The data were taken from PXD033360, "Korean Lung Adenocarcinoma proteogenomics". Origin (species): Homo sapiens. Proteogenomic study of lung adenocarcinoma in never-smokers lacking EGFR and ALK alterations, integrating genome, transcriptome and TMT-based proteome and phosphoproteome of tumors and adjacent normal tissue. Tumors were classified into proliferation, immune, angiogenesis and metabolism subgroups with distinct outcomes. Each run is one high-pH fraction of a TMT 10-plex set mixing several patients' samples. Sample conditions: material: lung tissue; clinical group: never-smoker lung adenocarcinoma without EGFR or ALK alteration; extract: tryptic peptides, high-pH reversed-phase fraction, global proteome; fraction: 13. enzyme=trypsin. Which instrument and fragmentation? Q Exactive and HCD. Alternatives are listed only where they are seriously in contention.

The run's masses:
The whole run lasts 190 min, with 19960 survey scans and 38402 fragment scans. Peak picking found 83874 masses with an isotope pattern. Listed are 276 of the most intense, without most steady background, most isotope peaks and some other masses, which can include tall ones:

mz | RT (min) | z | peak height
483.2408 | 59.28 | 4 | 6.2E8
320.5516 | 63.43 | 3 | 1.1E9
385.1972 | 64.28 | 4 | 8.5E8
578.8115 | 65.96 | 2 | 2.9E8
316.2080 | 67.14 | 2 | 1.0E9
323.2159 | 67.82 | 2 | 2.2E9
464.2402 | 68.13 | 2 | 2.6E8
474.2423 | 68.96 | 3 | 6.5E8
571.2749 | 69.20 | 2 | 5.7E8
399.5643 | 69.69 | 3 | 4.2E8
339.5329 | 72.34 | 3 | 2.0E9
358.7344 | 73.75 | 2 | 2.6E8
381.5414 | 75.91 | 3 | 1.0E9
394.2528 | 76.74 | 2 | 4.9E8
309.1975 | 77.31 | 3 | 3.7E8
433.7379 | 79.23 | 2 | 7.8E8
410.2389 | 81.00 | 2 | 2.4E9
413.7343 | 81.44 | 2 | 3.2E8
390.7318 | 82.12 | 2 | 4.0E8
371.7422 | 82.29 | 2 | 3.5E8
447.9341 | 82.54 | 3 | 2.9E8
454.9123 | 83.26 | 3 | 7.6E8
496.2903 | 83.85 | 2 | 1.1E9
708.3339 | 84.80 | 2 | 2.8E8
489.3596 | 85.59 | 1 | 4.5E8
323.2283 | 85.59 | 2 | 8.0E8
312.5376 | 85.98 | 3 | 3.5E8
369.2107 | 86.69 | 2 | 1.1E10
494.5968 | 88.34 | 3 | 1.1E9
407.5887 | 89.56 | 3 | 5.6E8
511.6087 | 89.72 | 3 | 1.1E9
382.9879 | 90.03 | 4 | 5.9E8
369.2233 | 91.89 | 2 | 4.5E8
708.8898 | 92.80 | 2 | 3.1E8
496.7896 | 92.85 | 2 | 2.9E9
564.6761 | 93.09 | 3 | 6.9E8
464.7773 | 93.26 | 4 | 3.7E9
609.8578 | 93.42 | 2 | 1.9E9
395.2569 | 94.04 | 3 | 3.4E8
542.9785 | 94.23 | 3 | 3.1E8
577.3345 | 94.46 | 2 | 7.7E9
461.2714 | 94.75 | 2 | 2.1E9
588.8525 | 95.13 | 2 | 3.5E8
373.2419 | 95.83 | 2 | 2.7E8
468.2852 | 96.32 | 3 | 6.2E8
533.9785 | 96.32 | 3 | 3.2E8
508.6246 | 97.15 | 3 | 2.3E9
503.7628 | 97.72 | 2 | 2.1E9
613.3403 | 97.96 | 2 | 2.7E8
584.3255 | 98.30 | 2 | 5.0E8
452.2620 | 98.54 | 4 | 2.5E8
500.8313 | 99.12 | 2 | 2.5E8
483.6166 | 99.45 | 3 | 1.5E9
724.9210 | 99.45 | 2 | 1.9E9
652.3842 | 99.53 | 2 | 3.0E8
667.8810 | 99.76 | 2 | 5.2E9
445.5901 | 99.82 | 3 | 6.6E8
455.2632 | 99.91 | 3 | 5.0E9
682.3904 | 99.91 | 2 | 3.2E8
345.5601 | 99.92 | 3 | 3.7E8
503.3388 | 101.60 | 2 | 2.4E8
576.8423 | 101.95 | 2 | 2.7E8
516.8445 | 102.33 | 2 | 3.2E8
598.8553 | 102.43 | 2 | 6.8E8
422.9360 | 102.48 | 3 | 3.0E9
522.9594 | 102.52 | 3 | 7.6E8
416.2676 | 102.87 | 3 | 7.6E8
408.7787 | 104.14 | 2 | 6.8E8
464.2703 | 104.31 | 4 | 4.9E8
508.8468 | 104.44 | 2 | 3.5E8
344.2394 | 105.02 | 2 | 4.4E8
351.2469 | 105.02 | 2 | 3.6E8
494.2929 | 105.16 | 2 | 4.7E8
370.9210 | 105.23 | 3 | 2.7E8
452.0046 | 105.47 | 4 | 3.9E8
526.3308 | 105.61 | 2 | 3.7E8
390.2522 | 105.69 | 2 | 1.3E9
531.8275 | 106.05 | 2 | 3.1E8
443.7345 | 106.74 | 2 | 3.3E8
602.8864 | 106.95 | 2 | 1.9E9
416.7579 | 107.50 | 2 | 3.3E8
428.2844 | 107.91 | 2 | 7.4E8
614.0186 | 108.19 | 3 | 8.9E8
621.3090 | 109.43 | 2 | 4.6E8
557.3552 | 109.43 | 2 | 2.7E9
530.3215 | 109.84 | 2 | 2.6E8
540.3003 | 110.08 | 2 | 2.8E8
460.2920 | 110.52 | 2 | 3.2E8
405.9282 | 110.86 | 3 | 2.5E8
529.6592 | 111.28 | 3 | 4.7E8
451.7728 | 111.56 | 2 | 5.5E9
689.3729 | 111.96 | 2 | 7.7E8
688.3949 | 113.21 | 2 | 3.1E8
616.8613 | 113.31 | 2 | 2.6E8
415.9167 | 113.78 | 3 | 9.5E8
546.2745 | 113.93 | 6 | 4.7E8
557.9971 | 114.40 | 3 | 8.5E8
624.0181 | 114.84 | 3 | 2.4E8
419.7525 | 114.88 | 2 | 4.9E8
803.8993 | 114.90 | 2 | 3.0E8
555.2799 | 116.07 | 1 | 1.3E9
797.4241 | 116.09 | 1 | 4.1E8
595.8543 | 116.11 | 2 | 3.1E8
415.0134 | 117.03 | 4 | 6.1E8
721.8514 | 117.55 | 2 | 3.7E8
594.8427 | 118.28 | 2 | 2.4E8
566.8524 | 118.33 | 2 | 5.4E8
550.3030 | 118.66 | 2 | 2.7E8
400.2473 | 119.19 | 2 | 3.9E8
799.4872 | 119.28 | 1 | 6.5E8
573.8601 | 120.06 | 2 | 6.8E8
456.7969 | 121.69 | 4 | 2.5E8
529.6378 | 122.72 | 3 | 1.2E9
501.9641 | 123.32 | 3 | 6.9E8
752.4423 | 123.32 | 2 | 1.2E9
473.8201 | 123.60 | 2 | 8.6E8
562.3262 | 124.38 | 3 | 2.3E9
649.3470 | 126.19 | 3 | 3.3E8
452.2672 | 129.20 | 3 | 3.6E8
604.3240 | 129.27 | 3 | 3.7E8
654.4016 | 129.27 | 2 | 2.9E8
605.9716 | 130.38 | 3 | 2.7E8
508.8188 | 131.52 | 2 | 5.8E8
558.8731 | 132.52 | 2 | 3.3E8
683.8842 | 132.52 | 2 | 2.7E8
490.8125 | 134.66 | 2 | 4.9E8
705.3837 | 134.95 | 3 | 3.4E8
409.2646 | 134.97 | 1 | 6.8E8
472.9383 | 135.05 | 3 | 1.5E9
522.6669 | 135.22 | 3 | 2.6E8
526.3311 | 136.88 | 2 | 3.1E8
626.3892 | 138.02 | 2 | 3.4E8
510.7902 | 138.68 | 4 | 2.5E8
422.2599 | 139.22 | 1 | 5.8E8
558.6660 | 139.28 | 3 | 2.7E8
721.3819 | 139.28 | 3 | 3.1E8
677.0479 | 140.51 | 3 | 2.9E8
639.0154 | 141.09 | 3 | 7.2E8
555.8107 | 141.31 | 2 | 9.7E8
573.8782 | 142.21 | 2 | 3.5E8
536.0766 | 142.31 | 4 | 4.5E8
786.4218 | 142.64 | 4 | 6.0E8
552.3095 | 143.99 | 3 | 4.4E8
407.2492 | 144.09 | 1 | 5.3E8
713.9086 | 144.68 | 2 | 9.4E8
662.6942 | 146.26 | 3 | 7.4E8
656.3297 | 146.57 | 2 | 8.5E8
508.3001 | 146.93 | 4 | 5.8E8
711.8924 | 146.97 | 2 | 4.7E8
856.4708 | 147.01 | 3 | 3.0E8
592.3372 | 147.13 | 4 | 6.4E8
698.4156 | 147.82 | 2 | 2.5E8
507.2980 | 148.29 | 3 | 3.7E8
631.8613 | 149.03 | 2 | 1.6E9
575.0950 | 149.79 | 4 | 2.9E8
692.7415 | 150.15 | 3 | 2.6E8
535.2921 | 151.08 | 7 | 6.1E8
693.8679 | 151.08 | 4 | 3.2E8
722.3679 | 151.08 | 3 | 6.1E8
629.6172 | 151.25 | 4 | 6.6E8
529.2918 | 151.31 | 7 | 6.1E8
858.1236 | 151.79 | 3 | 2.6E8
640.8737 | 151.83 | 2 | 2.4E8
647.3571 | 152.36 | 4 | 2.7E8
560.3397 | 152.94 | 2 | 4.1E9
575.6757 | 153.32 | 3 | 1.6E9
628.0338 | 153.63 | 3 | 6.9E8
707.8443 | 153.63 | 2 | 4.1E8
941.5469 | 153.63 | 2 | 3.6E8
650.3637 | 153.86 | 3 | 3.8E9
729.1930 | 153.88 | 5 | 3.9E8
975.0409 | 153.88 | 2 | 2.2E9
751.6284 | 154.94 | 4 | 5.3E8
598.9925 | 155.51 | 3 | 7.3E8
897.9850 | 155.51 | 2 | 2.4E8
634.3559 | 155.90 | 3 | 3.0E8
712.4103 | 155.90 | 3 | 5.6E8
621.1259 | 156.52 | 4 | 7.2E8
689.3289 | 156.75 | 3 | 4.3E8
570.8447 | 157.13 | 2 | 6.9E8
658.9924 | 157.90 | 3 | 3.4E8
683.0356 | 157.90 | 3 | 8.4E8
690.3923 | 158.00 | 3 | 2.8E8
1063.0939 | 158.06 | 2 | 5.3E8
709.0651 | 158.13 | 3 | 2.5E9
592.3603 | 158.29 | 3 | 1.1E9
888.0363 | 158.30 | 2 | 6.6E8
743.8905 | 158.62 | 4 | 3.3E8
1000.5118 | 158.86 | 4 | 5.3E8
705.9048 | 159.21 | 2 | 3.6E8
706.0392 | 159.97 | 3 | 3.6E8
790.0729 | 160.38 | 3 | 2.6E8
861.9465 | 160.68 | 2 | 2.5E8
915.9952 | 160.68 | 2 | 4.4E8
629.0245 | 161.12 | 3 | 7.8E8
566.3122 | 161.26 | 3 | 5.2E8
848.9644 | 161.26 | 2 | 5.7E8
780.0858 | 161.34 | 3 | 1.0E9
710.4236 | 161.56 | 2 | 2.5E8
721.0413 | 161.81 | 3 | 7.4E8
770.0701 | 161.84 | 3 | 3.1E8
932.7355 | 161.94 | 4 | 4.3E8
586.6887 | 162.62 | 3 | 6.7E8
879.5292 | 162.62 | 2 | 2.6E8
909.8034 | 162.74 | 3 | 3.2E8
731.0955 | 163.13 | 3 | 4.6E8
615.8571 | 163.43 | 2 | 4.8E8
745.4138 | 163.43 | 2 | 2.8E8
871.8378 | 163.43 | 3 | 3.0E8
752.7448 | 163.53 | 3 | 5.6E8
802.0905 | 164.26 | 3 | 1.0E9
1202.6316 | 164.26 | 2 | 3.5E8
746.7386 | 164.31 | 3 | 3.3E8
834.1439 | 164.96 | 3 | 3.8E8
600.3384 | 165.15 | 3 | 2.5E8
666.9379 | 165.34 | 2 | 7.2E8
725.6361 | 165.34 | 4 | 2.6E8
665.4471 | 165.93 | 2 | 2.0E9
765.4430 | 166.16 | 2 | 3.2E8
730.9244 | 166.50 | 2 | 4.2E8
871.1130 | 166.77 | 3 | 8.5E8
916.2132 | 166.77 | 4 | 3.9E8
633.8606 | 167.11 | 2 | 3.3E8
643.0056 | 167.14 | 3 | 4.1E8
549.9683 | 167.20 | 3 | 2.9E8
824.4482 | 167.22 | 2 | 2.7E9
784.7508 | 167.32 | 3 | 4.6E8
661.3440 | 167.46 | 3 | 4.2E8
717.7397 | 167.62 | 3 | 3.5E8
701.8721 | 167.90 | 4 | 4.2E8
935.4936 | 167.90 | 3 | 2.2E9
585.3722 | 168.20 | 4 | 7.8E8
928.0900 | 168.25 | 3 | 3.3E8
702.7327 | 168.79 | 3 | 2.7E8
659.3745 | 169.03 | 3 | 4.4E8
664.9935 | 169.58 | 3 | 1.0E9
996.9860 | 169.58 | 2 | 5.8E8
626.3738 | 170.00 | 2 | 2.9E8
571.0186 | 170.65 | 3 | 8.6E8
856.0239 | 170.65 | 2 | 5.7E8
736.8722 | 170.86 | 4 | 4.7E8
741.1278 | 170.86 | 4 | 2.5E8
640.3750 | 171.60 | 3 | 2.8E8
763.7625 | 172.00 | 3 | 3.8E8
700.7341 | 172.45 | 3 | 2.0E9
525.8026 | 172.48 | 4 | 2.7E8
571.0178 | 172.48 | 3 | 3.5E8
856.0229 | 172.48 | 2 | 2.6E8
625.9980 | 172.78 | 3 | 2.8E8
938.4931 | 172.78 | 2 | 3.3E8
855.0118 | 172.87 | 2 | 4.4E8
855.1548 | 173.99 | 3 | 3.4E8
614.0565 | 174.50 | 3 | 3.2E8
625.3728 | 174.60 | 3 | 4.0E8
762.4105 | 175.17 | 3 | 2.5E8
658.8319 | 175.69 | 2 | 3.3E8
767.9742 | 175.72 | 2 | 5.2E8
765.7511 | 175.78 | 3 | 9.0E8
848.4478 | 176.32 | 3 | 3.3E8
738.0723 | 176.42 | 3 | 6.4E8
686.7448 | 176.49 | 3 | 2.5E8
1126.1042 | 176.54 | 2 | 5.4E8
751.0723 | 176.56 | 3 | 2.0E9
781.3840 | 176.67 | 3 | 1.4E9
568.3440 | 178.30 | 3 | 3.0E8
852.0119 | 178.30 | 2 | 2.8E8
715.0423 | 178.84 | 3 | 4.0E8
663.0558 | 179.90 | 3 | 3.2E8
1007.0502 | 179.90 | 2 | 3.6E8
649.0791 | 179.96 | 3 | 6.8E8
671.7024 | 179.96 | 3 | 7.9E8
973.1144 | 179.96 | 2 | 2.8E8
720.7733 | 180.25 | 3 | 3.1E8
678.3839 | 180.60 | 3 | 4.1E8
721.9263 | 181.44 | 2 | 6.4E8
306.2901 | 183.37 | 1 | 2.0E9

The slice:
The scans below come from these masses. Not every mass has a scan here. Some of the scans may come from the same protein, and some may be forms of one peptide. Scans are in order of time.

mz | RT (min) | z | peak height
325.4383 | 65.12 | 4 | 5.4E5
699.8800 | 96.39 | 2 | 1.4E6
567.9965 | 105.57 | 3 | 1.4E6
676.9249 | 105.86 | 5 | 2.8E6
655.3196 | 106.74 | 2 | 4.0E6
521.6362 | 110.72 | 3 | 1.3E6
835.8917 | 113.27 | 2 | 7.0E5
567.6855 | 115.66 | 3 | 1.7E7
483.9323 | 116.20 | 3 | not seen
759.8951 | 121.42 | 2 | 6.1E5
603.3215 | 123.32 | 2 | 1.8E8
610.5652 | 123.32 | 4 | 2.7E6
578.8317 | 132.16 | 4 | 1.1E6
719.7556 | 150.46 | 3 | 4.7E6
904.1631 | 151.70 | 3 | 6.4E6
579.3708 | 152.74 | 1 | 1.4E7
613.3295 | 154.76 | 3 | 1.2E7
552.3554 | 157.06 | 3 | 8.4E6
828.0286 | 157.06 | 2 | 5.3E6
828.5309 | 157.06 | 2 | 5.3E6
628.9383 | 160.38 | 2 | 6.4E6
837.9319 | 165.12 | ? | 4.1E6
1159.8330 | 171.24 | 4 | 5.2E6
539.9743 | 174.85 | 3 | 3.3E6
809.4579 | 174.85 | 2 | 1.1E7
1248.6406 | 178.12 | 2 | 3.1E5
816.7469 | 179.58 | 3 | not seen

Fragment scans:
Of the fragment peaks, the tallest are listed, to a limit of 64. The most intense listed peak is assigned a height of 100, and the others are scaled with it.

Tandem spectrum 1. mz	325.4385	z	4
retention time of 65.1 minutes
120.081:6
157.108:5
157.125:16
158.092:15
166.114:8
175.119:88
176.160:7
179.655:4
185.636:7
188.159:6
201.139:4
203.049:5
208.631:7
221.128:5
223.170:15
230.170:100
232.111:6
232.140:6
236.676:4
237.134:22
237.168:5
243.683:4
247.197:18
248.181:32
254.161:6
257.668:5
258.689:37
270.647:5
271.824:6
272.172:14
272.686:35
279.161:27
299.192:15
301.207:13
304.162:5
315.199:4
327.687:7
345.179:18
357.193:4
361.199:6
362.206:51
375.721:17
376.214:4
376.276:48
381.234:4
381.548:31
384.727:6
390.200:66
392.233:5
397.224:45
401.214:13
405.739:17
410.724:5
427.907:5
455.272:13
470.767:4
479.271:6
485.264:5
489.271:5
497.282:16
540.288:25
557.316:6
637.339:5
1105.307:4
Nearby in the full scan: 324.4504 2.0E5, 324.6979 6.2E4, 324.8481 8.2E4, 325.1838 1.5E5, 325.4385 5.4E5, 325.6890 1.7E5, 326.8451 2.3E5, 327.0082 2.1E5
Possible peptides:
1. [TMT6plex]-C[Carbamidomethyl]VPRPERR (confidence 0.99)
Peak labels:
ion	m/z
y1-H2O	157.108
y1-NH3	158.092
y2²⁺	166.114
y1	175.119
cleaved tag	230.170
y4-NH3²⁺	270.647
y4²⁺	279.161
a1	362.206
b1	390.200
y6-NH3²⁺	397.224
y6²⁺	405.739
y7²⁺	455.272
b2	489.271
y4-NH3	540.288
y4	557.316

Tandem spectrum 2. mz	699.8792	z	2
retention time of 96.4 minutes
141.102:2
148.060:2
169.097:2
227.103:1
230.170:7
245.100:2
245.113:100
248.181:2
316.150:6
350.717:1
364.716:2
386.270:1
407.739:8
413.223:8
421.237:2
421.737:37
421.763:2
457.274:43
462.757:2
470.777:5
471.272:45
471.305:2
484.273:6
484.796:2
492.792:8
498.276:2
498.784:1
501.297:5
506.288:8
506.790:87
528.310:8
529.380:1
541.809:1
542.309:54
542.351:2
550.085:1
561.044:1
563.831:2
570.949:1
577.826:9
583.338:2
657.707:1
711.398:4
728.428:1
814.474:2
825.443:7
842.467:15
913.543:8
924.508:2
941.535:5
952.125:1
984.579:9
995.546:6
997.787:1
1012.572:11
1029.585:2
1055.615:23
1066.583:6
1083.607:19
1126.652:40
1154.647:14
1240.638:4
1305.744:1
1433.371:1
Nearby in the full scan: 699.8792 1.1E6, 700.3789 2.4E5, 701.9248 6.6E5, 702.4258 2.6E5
Possible peptides:
1. [TMT6plex]-RDVQNVAAAPE (confidence 0.99)
Peak labels:
ion	m/z
int AP-CO	141.102
y1	148.060
int AP	169.097
y2-H2O	227.103
cleaved tag	230.170
y2	245.113
y3	316.150
b1	386.270
b5-NH3²⁺	413.223
b5²⁺	421.737
b6-NH3²⁺	462.757
b6²⁺	471.272
b2-NH3	484.273
b7-NH3²⁺	498.276
b2	501.297
b7²⁺	506.790
b8²⁺	542.309
b9²⁺	577.826
b3-NH3	583.338
b4-NH3	711.398
b4	728.428
a5	814.474
b5-NH3	825.443
b5	842.467
a6	913.543
b6-NH3	924.508
b6	941.535
a7	984.579
b7-NH3	995.546
b7	1012.572
a8	1055.615
b8-NH3	1066.583
b8	1083.607
a9	1126.652
b9	1154.647

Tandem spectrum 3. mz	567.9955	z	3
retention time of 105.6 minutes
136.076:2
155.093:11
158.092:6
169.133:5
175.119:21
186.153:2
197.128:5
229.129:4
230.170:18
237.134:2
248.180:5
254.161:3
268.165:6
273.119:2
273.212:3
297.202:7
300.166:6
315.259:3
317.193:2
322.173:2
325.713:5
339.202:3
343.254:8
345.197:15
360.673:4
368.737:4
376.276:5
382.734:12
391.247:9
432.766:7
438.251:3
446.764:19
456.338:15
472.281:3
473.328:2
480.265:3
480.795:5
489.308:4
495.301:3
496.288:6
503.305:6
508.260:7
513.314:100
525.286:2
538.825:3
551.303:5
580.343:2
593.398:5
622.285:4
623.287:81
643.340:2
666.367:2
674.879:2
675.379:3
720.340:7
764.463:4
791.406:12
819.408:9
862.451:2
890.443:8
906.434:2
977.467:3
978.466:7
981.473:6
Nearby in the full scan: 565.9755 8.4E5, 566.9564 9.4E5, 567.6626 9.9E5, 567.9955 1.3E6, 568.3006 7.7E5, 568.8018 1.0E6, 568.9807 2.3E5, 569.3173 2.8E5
Possible peptides:
1. [TMT6plex]-IIHGNQIATNGVVH (confidence 0.90)
Peak labels:
ion	m/z
cleaved tag	230.170
y2-H2O	237.134
b3²⁺	297.202
a1	315.259
b4²⁺	325.713
b1	343.254
b5²⁺	382.734
b6-NH3²⁺	438.251
b6²⁺	446.764
b2	456.338
b7²⁺	503.305
b8²⁺	538.825
b9-H2O²⁺	580.343
b3	593.398
b11-NH3²⁺	666.367
b11²⁺	674.879
b11²⁺ 13C	675.379
b5	764.463

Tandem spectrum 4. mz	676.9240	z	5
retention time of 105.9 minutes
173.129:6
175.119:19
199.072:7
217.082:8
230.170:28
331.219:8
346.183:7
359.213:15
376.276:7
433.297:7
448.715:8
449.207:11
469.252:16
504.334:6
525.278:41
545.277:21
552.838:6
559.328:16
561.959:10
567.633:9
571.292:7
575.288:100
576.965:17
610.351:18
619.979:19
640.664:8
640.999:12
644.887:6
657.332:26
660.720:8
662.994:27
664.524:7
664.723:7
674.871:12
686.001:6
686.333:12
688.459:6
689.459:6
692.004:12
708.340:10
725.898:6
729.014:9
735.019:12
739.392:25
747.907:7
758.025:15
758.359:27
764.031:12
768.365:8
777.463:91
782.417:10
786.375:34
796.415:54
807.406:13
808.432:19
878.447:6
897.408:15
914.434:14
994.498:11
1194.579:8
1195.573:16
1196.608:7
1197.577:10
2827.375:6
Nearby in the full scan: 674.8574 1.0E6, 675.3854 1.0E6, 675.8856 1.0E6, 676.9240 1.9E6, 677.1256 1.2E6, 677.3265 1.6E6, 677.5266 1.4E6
Possible peptides:
1. [TMT6plex]-LTDTSK[TMT6plex]DEENHEESESLQEDM[Oxidation]LGNR (confidence 0.98)
Peak labels:
ion	m/z
y1	175.119
cleaved tag	230.170
y3	346.183
b6²⁺	552.838
b3	559.328
b11³⁺	576.965
b7²⁺	610.351
b12³⁺	619.979
y6-CH4SO	657.332
b13³⁺	662.994
b8²⁺	674.871
b14³⁺	692.004
b15³⁺	735.019
b9²⁺	739.392
b16³⁺	764.031
y7-CH4SO	786.375
b10²⁺	796.415
y8-CH4SO	914.434
Likely co-fragmented peptide: [TMT6plex]-EADYVAQATR/2 at m/z 676.85, with b3 545.277, b4 708.340, b5 807.406, y7 808.432, b6 878.447, y9 994.498

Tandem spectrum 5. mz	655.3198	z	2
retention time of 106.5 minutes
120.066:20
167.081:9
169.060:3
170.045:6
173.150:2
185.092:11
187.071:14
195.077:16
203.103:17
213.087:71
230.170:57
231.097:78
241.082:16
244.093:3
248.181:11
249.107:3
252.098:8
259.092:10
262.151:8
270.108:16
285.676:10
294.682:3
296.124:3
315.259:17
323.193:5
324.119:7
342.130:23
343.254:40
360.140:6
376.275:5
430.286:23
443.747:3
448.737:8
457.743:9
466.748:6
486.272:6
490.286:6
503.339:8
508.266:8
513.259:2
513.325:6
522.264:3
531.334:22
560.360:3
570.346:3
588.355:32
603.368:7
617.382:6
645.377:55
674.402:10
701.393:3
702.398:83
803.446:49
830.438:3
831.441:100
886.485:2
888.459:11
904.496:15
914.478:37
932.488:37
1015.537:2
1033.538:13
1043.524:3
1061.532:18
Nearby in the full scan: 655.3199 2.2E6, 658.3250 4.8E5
Possible peptides:
1. [TMT6plex]-ISTGGGETEET (confidence 0.99)
Peak labels:
ion	m/z
y1	120.066
int GE-H2O	169.060
int GE	187.071
cleaved tag	230.170
y2-H2O	231.097
int EE-H2O	241.082
int GGE	244.093
y2	249.107
int EE	259.092
a1	315.259
b1	343.254
y3-H2O	360.140
b2	430.286
a3	503.339
b3-H2O	513.325
b3	531.334
a4	560.360
b4-H2O	570.346
b4	588.355
a5	617.382
b5	645.377
a6	674.402
b6	702.398
a7	803.446
b7	831.441
a8	904.496
b8-H2O	914.478
b8	932.488
a9	1033.538
b9-H2O	1043.524
b9	1061.532

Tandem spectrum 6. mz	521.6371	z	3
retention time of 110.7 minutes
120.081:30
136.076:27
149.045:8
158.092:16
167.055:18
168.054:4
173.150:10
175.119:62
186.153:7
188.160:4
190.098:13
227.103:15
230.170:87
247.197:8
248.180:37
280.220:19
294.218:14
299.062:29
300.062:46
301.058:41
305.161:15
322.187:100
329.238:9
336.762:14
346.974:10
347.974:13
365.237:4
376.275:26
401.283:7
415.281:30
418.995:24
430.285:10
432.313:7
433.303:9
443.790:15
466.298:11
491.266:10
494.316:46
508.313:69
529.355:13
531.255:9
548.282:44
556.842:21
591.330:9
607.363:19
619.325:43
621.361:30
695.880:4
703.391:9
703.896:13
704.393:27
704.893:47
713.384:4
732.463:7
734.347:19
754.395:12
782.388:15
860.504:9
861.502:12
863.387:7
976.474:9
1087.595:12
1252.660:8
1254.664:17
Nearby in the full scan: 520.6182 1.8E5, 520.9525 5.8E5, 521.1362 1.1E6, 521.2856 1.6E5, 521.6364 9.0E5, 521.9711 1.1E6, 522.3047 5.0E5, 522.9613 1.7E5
Possible peptides:
1. [TMT6plex]-K[TMT6plex]IEGEPEFR (confidence 0.99)
Peak labels:
ion	m/z
F immonium	120.081
y1-NH3	158.092
y1	175.119
cleaved tag	230.170
b1²⁺	294.218
y2-NH3	305.161
y2	322.187
b3²⁺	415.281
b4²⁺	443.790
b5²⁺	508.313
y4-NH3	531.255
y4	548.282
b6²⁺	556.842
b7²⁺	621.361
y6	734.347
y7	863.387
y8	976.474

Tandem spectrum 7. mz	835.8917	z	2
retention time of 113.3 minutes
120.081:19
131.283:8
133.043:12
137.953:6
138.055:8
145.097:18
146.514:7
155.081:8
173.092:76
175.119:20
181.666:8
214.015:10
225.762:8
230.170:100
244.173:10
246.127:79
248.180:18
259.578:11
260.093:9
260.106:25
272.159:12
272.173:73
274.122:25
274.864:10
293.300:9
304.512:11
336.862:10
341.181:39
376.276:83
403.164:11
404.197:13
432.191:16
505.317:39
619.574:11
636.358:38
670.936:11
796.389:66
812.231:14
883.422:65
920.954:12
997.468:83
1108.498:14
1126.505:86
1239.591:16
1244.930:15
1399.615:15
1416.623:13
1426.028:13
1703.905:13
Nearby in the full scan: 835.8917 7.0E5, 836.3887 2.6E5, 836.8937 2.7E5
Possible peptides:
1. TAVC[Carbamidomethyl]IENSC[Carbamidomethyl]MEK[TMT6plex] (confidence 0.99)
Peak labels:
ion	m/z
C(cam) immonium	133.043
a2	145.097
b2-H2O	155.081
b2	173.092
cleaved tag	230.170
int C[Carbamidomethyl]I-CO	246.127
int VC[Carbamidomethyl]	260.106
b3	272.159
int C[Carbamidomethyl]I	274.122
y1	376.276
int C[Carbamidomethyl]IE	403.164
a4	404.197
b4	432.191
y2	505.317
y3	636.358
y4	796.389
y5	883.422
y6	997.468
y7-H2O	1108.498
y7	1126.505
y8	1239.591
y9	1399.615

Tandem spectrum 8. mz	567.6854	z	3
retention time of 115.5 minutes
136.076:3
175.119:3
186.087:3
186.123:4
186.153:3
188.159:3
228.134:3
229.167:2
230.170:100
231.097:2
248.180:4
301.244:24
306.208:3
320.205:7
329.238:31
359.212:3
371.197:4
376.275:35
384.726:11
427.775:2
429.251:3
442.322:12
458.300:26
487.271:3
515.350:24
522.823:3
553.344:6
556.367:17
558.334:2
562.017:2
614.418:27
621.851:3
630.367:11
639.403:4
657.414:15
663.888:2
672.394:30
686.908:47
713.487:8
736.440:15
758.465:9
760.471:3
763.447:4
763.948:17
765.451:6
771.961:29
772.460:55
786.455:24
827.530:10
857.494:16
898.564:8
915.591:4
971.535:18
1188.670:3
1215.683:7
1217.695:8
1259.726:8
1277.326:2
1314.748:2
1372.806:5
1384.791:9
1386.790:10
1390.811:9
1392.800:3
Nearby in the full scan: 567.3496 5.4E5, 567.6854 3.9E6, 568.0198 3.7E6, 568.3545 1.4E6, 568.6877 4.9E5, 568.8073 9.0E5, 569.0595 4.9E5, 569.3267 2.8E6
Possible peptides:
1. [TMT6plex]-VLNTEANVVRK[TMT6plex] (confidence 0.99)
Peak labels:
ion	m/z
int AN	186.087
int LN	228.134
cleaved tag	230.170
int TE	231.097
a1	301.244
b1	329.238
y1	376.275
b2	442.322
y6²⁺	458.300
y2-NH3	515.350
y7²⁺	522.823
b3	556.367
y3-NH3	614.418
y9-NH3²⁺	621.851
y9²⁺	630.367
b4-H2O	639.403
b4	657.414
y10²⁺	686.908
y4-NH3	713.487
a5	758.465
b5	786.455
y5-NH3	827.530
b6	857.494
y6-NH3	898.564
y6	915.591
b7	971.535
y9	1259.726
y10	1372.806

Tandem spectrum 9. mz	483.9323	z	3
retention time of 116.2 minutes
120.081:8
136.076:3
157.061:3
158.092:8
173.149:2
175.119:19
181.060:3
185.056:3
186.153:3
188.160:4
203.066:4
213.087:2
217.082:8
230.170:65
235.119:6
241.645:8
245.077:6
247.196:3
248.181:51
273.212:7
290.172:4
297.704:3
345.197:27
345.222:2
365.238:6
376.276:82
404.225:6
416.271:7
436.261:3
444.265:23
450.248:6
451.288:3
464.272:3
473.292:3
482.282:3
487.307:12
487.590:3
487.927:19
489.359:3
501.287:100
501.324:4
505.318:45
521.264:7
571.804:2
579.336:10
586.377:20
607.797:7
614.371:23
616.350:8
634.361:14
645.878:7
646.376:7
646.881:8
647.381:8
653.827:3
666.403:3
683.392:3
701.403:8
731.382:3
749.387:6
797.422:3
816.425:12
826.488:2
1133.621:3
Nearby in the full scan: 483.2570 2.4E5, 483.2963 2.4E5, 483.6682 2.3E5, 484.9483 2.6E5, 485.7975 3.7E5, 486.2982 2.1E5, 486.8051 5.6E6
Possible peptides:
1. [TMT6plex]-DVGLSDEEK[TMT6plex] (confidence 0.99)
Peak labels:
ion	m/z
int SD-H2O	185.056
int SD	203.066
int DE-CO	217.082
cleaved tag	230.170
int DE	245.077
b1	345.197
y1	376.276
a2	416.271
b2	444.265
a3	473.292
y2-H2O	487.307
b3	501.287
y2	505.318
a4	586.377
b4	614.371
y3-H2O	616.350
y3	634.361
b5-H2O	683.392
b5	701.403
y4-H2O	731.382
y4	749.387
b6	816.425

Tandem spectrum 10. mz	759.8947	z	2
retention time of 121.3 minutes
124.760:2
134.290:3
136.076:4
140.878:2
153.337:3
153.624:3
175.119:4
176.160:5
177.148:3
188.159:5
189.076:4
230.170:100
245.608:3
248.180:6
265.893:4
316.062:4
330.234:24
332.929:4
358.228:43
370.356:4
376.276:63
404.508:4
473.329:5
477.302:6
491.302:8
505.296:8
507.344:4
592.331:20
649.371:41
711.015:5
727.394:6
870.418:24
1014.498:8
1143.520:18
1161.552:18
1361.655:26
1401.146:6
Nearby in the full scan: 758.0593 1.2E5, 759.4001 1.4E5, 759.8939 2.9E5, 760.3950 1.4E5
Possible peptides:
1. [TMT6plex]-QFSYDGTDK[TMT6plex] (confidence 0.99)
Peak labels:
ion	m/z
Y immonium	136.076
cleaved tag	230.170
a1	330.234
b1	358.228
y1	376.276
a2	477.302
y2	491.302
b2	505.296
b3	592.331
y4	649.371
b5	870.418
y7	1014.498
b8	1143.520
y8	1161.552

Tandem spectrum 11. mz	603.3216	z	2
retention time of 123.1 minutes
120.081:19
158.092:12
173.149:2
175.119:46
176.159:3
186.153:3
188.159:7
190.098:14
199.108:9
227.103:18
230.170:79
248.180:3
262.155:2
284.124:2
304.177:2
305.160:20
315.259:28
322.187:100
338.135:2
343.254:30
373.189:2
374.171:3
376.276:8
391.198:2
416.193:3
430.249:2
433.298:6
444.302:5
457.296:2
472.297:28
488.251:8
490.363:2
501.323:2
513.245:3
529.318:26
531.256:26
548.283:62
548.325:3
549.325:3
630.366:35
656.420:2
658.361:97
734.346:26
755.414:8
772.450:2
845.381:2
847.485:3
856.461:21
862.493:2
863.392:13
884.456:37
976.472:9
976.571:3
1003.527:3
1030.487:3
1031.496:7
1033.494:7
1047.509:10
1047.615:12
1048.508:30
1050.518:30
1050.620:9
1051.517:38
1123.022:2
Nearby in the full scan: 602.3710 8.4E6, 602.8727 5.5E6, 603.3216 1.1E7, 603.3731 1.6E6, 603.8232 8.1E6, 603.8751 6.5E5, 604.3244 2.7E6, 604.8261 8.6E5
Relative to scan 6, the neutral mass is about 357.26 Da lighter. Recurring here: scan 6's y1, y2, y4, y6 and y7.
Possible peptides:
1. [TMT6plex]-IEGEPEFR (confidence 0.99)
Peak labels:
ion	m/z
F immonium	120.081
y1-NH3	158.092
y1	175.119
int EP-CO	199.108
int EP	227.103
cleaved tag	230.170
int GEP	284.124
y2-H2O	304.177
y2-NH3	305.160
a1	315.259
y2	322.187
b1	343.254
int PEF	374.171
a2	444.302
b2	472.297
a3	501.323
b3	529.318
y4-NH3	531.256
y4	548.283
a4	630.366
b4	658.361
y6	734.346
b5	755.414
y7-H2O	845.381
a6	856.461
y7	863.392
b6	884.456

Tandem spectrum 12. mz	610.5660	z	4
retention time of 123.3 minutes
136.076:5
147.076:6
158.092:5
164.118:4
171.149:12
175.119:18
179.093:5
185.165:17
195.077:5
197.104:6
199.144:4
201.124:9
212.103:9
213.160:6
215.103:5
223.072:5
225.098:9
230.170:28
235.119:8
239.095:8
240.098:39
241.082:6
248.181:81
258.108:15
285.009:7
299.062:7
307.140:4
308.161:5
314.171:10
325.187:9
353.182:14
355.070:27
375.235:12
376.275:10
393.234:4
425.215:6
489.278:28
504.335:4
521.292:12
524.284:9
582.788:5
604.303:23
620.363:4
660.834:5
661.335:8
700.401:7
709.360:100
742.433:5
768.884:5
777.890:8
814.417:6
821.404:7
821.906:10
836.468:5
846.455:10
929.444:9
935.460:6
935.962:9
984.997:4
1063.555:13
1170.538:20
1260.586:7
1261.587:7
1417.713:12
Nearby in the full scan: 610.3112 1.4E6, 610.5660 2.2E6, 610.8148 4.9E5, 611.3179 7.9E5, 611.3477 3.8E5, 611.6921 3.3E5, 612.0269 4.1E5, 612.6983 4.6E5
Possible peptides: not identified

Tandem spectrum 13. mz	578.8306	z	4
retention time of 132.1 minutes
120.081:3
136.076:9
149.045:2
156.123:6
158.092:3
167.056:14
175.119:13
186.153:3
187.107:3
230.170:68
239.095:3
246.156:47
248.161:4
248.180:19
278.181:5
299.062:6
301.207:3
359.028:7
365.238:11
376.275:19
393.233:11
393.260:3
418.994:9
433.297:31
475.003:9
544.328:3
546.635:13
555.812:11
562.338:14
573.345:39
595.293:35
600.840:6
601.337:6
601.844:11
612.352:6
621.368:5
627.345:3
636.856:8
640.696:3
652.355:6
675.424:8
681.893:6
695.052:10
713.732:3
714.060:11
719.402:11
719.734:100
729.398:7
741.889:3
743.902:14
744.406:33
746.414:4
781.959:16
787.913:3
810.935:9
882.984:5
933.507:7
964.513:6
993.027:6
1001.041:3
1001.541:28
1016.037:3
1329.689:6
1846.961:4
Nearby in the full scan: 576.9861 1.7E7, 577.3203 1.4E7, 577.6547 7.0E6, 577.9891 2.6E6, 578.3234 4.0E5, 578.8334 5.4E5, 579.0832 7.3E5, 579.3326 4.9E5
Possible peptides:
1. [TMT6plex]-YSDASK[TMT6plex]LREEIEGK[TMT6plex] (confidence 0.99)
Peak labels:
ion	m/z
Y immonium	136.076
cleaved tag	230.170
a1	365.238
y1	376.275
b1	393.233
y2	433.297
y3-H2O	544.328
b10³⁺	546.635
b6²⁺	555.812
y3	562.338
y11³⁺	573.345
b3	595.293
y8²⁺	601.844
b7²⁺	612.352
b12³⁺	627.345
y13³⁺	640.696
y4	675.424
b8-NH3²⁺	681.893
b9-NH3²⁺	746.414
b10-NH3²⁺	810.935
y6	933.507

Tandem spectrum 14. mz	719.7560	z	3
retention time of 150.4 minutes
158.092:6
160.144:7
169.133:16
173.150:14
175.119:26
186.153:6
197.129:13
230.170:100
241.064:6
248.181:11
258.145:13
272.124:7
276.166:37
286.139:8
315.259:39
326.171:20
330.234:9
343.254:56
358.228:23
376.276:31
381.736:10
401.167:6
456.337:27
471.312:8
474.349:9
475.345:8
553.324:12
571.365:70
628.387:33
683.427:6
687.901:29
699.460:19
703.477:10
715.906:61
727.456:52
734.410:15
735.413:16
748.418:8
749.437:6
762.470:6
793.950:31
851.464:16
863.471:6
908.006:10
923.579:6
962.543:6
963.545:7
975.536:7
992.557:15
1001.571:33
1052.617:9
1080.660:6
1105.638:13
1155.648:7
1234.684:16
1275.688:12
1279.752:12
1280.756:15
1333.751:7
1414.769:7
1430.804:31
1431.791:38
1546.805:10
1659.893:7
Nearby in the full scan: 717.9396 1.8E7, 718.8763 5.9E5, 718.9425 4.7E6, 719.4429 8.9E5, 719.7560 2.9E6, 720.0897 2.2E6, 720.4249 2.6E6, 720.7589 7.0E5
Possible peptides:
1. [TMT6plex]-IIDGVPVEITEK[TMT6plex]ETR (confidence 0.99)
Peak labels:
ion	m/z
y1-NH3	158.092
int VP-CO	169.133
y1	175.119
int VP	197.129
cleaved tag	230.170
int DGV	272.124
y2	276.166
int IDG	286.139
a1	315.259
int PVE	326.171
b1	343.254
y4²⁺	381.736
b2	456.337
y7²⁺	553.324
b3	571.365
b4	628.387
a5	699.460
y10²⁺	715.906
b5	727.456
y4	762.470
y12²⁺	793.950
y13²⁺	851.464
y14²⁺	908.006
b7	923.579
y6-NH3	975.536
y6	992.557
b8	1052.617
y7	1105.638
y8	1234.684
y9	1333.751
y10	1430.804

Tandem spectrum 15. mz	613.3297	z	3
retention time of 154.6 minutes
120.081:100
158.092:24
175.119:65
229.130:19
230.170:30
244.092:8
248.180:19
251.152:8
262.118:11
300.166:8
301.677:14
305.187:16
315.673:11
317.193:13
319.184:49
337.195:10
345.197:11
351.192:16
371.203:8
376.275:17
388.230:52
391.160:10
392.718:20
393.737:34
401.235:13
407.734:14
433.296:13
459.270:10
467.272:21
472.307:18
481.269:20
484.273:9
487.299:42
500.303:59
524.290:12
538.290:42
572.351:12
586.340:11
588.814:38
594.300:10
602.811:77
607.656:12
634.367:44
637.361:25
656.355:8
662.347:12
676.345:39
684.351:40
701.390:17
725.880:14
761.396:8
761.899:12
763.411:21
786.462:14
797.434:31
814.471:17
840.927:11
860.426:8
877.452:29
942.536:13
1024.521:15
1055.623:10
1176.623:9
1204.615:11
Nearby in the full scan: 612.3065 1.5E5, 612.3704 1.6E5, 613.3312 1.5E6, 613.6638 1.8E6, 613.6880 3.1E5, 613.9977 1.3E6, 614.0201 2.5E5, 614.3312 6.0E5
Possible peptides:
1. [TMT6plex]-DREALFNEFVAAAR (confidence 0.99)
Peak labels:
ion	m/z
F immonium	120.081
y1-NH3	158.092
y1	175.119
y2-NH3	229.130
cleaved tag	230.170
int NE	244.092
b2²⁺	251.152
int FN	262.118
y3-NH3	300.166
b3²⁺	315.673
y3	317.193
b1	345.197
b4²⁺	351.192
y4-NH3	371.203
y4	388.230
int FNE	391.160
b5²⁺	407.734
b6²⁺	481.269
b2-NH3	484.273
y5	487.299
b7²⁺	538.290
b8-NH3²⁺	594.300
b8²⁺	602.811
p-NH3³⁺	607.656
y6	634.367
b9²⁺	676.345
b4-NH3	684.351
b10²⁺	725.880
b11²⁺	761.396
b11²⁺ 13C	761.899
y7	763.411
b5-NH3	797.434
y8-NH3	860.426
y8	877.452
y9	1024.521
a8	1176.623
b8	1204.615

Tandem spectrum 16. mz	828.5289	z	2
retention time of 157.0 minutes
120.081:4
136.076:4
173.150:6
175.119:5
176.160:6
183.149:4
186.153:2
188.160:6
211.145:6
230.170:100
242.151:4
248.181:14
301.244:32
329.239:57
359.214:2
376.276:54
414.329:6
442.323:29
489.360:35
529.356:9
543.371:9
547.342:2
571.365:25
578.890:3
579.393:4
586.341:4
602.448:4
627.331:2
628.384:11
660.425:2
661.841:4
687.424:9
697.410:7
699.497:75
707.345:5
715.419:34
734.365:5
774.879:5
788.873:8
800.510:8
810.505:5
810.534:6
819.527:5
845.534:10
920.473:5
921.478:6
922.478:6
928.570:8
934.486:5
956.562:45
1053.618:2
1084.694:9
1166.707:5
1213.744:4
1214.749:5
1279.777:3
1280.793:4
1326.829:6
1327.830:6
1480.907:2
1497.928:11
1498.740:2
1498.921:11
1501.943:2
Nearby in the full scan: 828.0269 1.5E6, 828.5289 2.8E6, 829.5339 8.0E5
Possible peptides:
1. [TMT6plex]-VIEGSLQPIIK[TMT6plex] as its M+1 isotope (confidence 0.99)
Peak labels:
ion	m/z
int PI-CO	183.149
int PI	211.145
cleaved tag	230.170
int LQ	242.151
a1	301.244
b1	329.239
y1	376.276
a2	414.329
b2	442.323
y2	489.360
a3	543.371
b3	571.365
y3	602.448
b4	628.384
a5	687.424
b5-H2O	697.410
y4	699.497
b5	715.419
y5-NH3	810.534
a7	928.570
b7	956.562
b8	1053.618
y8	1084.694
b9	1166.707
y9	1213.744
y9 13C	1214.749
b10	1279.777
y10	1326.829
y10 13C	1327.830

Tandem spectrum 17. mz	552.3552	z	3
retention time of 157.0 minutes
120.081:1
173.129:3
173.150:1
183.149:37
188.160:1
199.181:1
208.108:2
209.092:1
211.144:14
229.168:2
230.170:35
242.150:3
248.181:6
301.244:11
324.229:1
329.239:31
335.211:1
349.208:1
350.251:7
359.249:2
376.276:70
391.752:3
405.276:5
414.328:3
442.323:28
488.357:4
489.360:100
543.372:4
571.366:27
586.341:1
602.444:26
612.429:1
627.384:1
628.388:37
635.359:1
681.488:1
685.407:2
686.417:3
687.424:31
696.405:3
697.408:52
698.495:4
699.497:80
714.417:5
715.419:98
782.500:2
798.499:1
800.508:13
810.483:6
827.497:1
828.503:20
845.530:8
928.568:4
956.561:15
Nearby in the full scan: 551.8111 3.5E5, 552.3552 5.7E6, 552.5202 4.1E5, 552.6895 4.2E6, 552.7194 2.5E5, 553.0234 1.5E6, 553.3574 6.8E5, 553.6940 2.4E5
Possible peptides:
1. [TMT6plex]-VIEGSLQPIIK[TMT6plex] (confidence 0.99)
Peak labels:
ion	m/z
int PI-CO	183.149
int PI	211.144
cleaved tag	230.170
int LQ	242.150
a1	301.244
int PII	324.229
b1	329.239
y4²⁺	350.251
y1-NH3	359.249
y1	376.276
a2	414.328
b2	442.323
y2	489.360
a3	543.372
b3	571.366
y3	602.444
b4	628.388
y4-H2O	681.488
a5	687.424
b5-H2O	697.408
y4	699.497
b5	715.419
a6	800.508
b6	828.503
a7	928.568
b7	956.561

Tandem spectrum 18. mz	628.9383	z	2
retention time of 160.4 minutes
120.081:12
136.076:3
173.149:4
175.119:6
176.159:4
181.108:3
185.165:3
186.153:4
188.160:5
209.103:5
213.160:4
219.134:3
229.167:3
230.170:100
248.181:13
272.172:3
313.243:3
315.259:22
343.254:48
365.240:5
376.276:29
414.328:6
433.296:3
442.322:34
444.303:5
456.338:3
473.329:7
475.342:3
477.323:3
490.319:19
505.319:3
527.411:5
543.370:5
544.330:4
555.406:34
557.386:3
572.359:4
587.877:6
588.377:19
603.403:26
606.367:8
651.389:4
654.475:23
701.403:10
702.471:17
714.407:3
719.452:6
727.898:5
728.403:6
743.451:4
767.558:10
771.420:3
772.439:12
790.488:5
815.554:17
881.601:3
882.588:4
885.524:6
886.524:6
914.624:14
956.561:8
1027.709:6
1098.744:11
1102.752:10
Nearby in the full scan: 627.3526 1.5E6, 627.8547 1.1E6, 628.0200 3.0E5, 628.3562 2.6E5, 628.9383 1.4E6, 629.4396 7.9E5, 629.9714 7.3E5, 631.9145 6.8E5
Possible peptides:
1. [TMT6plex]-LVLVLNK[TMT6plex] (confidence 0.99)
Peak labels:
ion	m/z
int VL-CO	185.165
int VL	213.160
cleaved tag	230.170
a1	315.259
b1	343.254
y1	376.276
a2	414.328
b2	442.322
y2	490.319
a3	527.411
b3	555.406
y3	603.403
b4	654.475
y4	702.471
b5	767.558
y5	815.554
b6	881.601
y6	914.624

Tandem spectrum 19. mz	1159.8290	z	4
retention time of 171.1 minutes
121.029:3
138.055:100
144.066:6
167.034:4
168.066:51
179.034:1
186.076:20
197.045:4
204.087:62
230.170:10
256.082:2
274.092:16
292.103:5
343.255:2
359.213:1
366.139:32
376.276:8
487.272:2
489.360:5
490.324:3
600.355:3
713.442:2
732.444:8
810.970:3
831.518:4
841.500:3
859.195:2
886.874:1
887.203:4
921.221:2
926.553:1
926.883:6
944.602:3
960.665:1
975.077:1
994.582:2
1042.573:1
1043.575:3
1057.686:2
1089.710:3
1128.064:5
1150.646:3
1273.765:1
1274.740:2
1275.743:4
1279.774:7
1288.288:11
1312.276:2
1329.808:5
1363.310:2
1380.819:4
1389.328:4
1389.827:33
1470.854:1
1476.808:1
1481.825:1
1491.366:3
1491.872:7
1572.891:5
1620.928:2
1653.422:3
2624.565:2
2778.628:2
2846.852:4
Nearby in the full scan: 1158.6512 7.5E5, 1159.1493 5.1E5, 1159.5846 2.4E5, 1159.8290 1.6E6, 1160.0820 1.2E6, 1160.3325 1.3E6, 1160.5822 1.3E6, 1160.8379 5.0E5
Possible peptides:
1. [TMT6plex]-IFLK[TMT6plex]EVNDTLLVNELK[TMT6plex], glycosylated (about 2061 Da of glycan, composition uncertain) (confidence 0.90)
Peak labels:
ion	m/z
ox HexNAc fragment	138.055
ox HexNAc fragment	144.066
ox HexNAc-2H2O	168.066
ox HexNAc-H2O	186.076
ox HexNAc	204.087
cleaved tag	230.170
b1	343.255
ox HexHexNAc	366.139
y1	376.276
y2	489.360
b2	490.324
y4	732.444
y5	831.518
Y0³⁺	859.195
Y1³⁺	926.883
y6	944.602
b4	960.665
Y2³⁺	994.582
y7	1057.686
b5	1089.710
y9	1273.765
Y0²⁺	1288.288
Y1²⁺	1389.827
Y2²⁺	1491.366
Y2²⁺ 13C	1491.872
Y4²⁺	1653.422
Y1	2778.628

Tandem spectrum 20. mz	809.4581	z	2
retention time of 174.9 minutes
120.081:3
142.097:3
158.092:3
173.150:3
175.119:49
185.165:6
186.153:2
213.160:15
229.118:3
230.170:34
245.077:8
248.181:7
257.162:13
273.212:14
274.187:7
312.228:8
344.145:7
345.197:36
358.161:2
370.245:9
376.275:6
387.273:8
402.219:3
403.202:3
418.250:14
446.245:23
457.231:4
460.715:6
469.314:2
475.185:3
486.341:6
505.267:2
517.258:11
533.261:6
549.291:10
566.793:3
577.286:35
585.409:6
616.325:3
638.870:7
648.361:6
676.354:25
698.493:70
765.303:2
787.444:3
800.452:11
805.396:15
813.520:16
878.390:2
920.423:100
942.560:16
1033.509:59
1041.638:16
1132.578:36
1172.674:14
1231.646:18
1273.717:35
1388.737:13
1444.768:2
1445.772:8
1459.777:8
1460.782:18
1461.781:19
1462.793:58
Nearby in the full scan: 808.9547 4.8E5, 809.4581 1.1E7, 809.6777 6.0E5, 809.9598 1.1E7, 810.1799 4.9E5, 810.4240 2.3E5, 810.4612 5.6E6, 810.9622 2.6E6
Possible peptides:
1. [TMT6plex]-DTMVEDLVVLVR (confidence 0.99)
Peak labels:
ion	m/z
y1-NH3	158.092
y1	175.119
int LV-CO	185.165
int LV	213.160
int VE	229.118
cleaved tag	230.170
int ED	245.077
y2-NH3	257.162
y2	274.187
int LVV	312.228
int VED	344.145
b1	345.197
int EDL	358.161
y3-NH3	370.245
y3	387.273
a2	418.250
b2	446.245
int VEDL	457.231
y4-NH3	469.314
int MVED	475.185
y4	486.341
a3	549.291
b3	577.286
y5	585.409
a4	648.361
b4	676.354
y6	698.493
p-H2O²⁺	800.452
b5	805.396
y7	813.520
b6	920.423
y8	942.560
b7	1033.509
y9	1041.638
b8	1132.578
y10	1172.674
b9	1231.646
y11	1273.717

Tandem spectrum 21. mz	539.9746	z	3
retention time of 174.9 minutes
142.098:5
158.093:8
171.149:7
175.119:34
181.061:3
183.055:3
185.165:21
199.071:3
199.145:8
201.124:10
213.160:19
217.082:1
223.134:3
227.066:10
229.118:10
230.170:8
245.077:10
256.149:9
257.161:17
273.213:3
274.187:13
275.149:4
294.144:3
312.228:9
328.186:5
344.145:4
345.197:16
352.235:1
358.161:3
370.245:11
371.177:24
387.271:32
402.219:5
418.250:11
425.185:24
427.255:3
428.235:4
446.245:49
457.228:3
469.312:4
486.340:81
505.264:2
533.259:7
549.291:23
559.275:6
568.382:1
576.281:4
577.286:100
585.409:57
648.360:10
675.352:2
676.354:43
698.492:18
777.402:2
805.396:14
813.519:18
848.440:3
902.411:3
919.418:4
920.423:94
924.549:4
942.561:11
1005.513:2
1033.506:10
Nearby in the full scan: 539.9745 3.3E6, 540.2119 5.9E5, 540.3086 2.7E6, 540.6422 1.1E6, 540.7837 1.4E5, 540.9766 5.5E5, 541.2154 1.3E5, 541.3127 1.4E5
The same neutral mass as scan 20, at another charge and at about the same time. The peaks in common include scan 20's y1, y2, y3, y4, y5, y6, y7 and y8.
Possible peptides:
1. [TMT6plex]-DTMVEDLVVLVR (confidence 0.99)
Peak labels:
ion	m/z
y1-NH3	158.093
int VV-CO	171.149
y1	175.119
int LV-CO	185.165
int VV	199.145
int VE-CO	201.124
int LV	213.160
int ED-CO	217.082
int ED-H2O	227.066
int VE	229.118
cleaved tag	230.170
int ED	245.077
y2-NH3	257.161
y2	274.187
int LVV	312.228
int DLV	328.186
int VED	344.145
b1	345.197
int EDL	358.161
y3-NH3	370.245
y3	387.271
a2	418.250
int DLVV	427.255
b2-H2O	428.235
b2	446.245
int VEDL	457.228
y4-NH3	469.312
y4	486.340
a3	549.291
b3-H2O	559.275
y5-NH3	568.382
b3	577.286
y5	585.409
a4	648.360
b4	676.354
y6	698.492
a5	777.402
b5	805.396
y7	813.519
b6-H2O	902.411
b6	920.423
y8-H2O	924.549
y8	942.561
a7	1005.513
b7	1033.506

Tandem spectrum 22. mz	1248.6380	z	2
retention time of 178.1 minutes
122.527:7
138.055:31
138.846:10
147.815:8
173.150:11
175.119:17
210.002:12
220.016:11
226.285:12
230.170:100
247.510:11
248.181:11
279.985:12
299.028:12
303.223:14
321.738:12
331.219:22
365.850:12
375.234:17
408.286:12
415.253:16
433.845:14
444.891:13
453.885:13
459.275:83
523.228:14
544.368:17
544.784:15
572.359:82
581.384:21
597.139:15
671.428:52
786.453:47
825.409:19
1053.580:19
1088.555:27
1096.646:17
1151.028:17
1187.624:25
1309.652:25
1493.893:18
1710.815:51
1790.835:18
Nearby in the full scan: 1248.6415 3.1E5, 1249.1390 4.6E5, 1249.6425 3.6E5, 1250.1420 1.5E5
Possible peptides:
1. [TMT6plex]-TQIVDC[Carbamidomethyl]AAVANWIFSSELSR (confidence 0.99)
Peak labels:
ion	m/z
y1	175.119
cleaved tag	230.170
a1	303.223
b1	331.219
y3	375.234
b2	459.275
a3	544.368
b3	572.359
b4	671.428
b5	786.453
y7	825.409
b8	1088.555
b9	1187.624
y11	1309.652
y15	1710.815

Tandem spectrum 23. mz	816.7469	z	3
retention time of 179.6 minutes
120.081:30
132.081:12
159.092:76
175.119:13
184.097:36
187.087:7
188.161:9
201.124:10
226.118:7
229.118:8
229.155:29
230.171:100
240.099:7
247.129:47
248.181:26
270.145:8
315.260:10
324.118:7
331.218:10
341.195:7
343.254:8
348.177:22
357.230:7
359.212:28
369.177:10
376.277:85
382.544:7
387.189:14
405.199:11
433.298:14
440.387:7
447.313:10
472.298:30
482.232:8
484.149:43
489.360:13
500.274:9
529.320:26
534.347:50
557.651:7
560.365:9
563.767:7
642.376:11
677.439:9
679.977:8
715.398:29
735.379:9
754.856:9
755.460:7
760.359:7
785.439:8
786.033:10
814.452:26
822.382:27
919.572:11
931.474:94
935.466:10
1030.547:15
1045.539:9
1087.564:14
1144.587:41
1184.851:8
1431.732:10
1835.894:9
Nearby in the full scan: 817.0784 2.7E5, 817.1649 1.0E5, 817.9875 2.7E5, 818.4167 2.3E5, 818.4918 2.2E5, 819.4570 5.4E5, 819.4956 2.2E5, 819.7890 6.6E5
Possible peptides: no peptide assigned

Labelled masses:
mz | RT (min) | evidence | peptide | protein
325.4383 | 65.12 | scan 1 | [TMT6plex]-C[Carbamidomethyl]VPRPERR | TMCO3
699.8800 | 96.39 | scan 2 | [TMT6plex]-RDVQNVAAAPE | QSOX1
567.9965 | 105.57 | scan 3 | [TMT6plex]-IIHGNQIATNGVVH | POSTN
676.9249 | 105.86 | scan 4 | [TMT6plex]-LTDTSK[TMT6plex]DEENHEESESLQEDM[Oxidation]LGNR | CCAR1
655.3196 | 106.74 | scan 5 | [TMT6plex]-ISTGGGETEET | POSTN
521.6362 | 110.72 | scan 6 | [TMT6plex]-K[TMT6plex]IEGEPEFR | POSTN
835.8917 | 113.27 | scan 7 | TAVC[Carbamidomethyl]IENSC[Carbamidomethyl]MEK[TMT6plex] | POSTN
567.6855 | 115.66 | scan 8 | [TMT6plex]-VLNTEANVVRK[TMT6plex] | QSOX1
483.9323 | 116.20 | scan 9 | [TMT6plex]-DVGLSDEEK[TMT6plex] | TMCO3
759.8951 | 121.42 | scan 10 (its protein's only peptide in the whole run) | [TMT6plex]-QFSYDGTDK[TMT6plex] | PHLDB2 (rests on one peptide)
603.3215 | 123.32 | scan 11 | [TMT6plex]-IEGEPEFR | POSTN
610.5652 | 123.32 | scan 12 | not assigned | -
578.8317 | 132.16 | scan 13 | [TMT6plex]-YSDASK[TMT6plex]LREEIEGK[TMT6plex] | POSTN
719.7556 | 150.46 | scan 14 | [TMT6plex]-IIDGVPVEITEK[TMT6plex]ETR | POSTN
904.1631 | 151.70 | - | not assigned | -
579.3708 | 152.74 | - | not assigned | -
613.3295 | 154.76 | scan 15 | [TMT6plex]-DREALFNEFVAAAR | TCERG1
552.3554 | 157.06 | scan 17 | [TMT6plex]-VIEGSLQPIIK[TMT6plex] | POSTN
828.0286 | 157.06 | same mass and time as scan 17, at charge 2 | [TMT6plex]-VIEGSLQPIIK[TMT6plex] | POSTN
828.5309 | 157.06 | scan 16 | [TMT6plex]-VIEGSLQPIIK[TMT6plex] as its M+1 isotope | POSTN
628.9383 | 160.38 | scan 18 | [TMT6plex]-LVLVLNK[TMT6plex] | GNL1 (or a close relative)
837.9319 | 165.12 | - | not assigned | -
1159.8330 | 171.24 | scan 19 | [TMT6plex]-IFLK[TMT6plex]EVNDTLLVNELK[TMT6plex] with an N-glycan of about 2061 Da, composition not settled | POSTN
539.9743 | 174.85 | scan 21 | [TMT6plex]-DTMVEDLVVLVR | C8B
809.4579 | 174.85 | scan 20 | [TMT6plex]-DTMVEDLVVLVR | C8B
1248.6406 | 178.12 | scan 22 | [TMT6plex]-TQIVDC[Carbamidomethyl]AAVANWIFSSELSR | NCBP1
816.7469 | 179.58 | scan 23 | not assigned | -

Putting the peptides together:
- Scans 1 and 9: 2 peptides of Transmembrane and coiled-coil domain-containing protein 3 (TMCO3, Q6UWJ1). These scans cover residues 81-89 and 667-674 of its 677 residues.
- Scans 2 and 8: 2 peptides of Sulfhydryl oxidase 1 (QSOX1, O00391). These scans cover residues 218-228 and 553-563 of its 747 residues.
- Scans 3, 5, 6, 7, 11, 13, 14, 16, 17 and 19: 9 peptides of Periostin (POSTN, Q15063). These scans cover residues 116-129, 211-224, 464-475, 593-608, 684-694, 704-712, 736-750 and 765-775 of its 836 residues.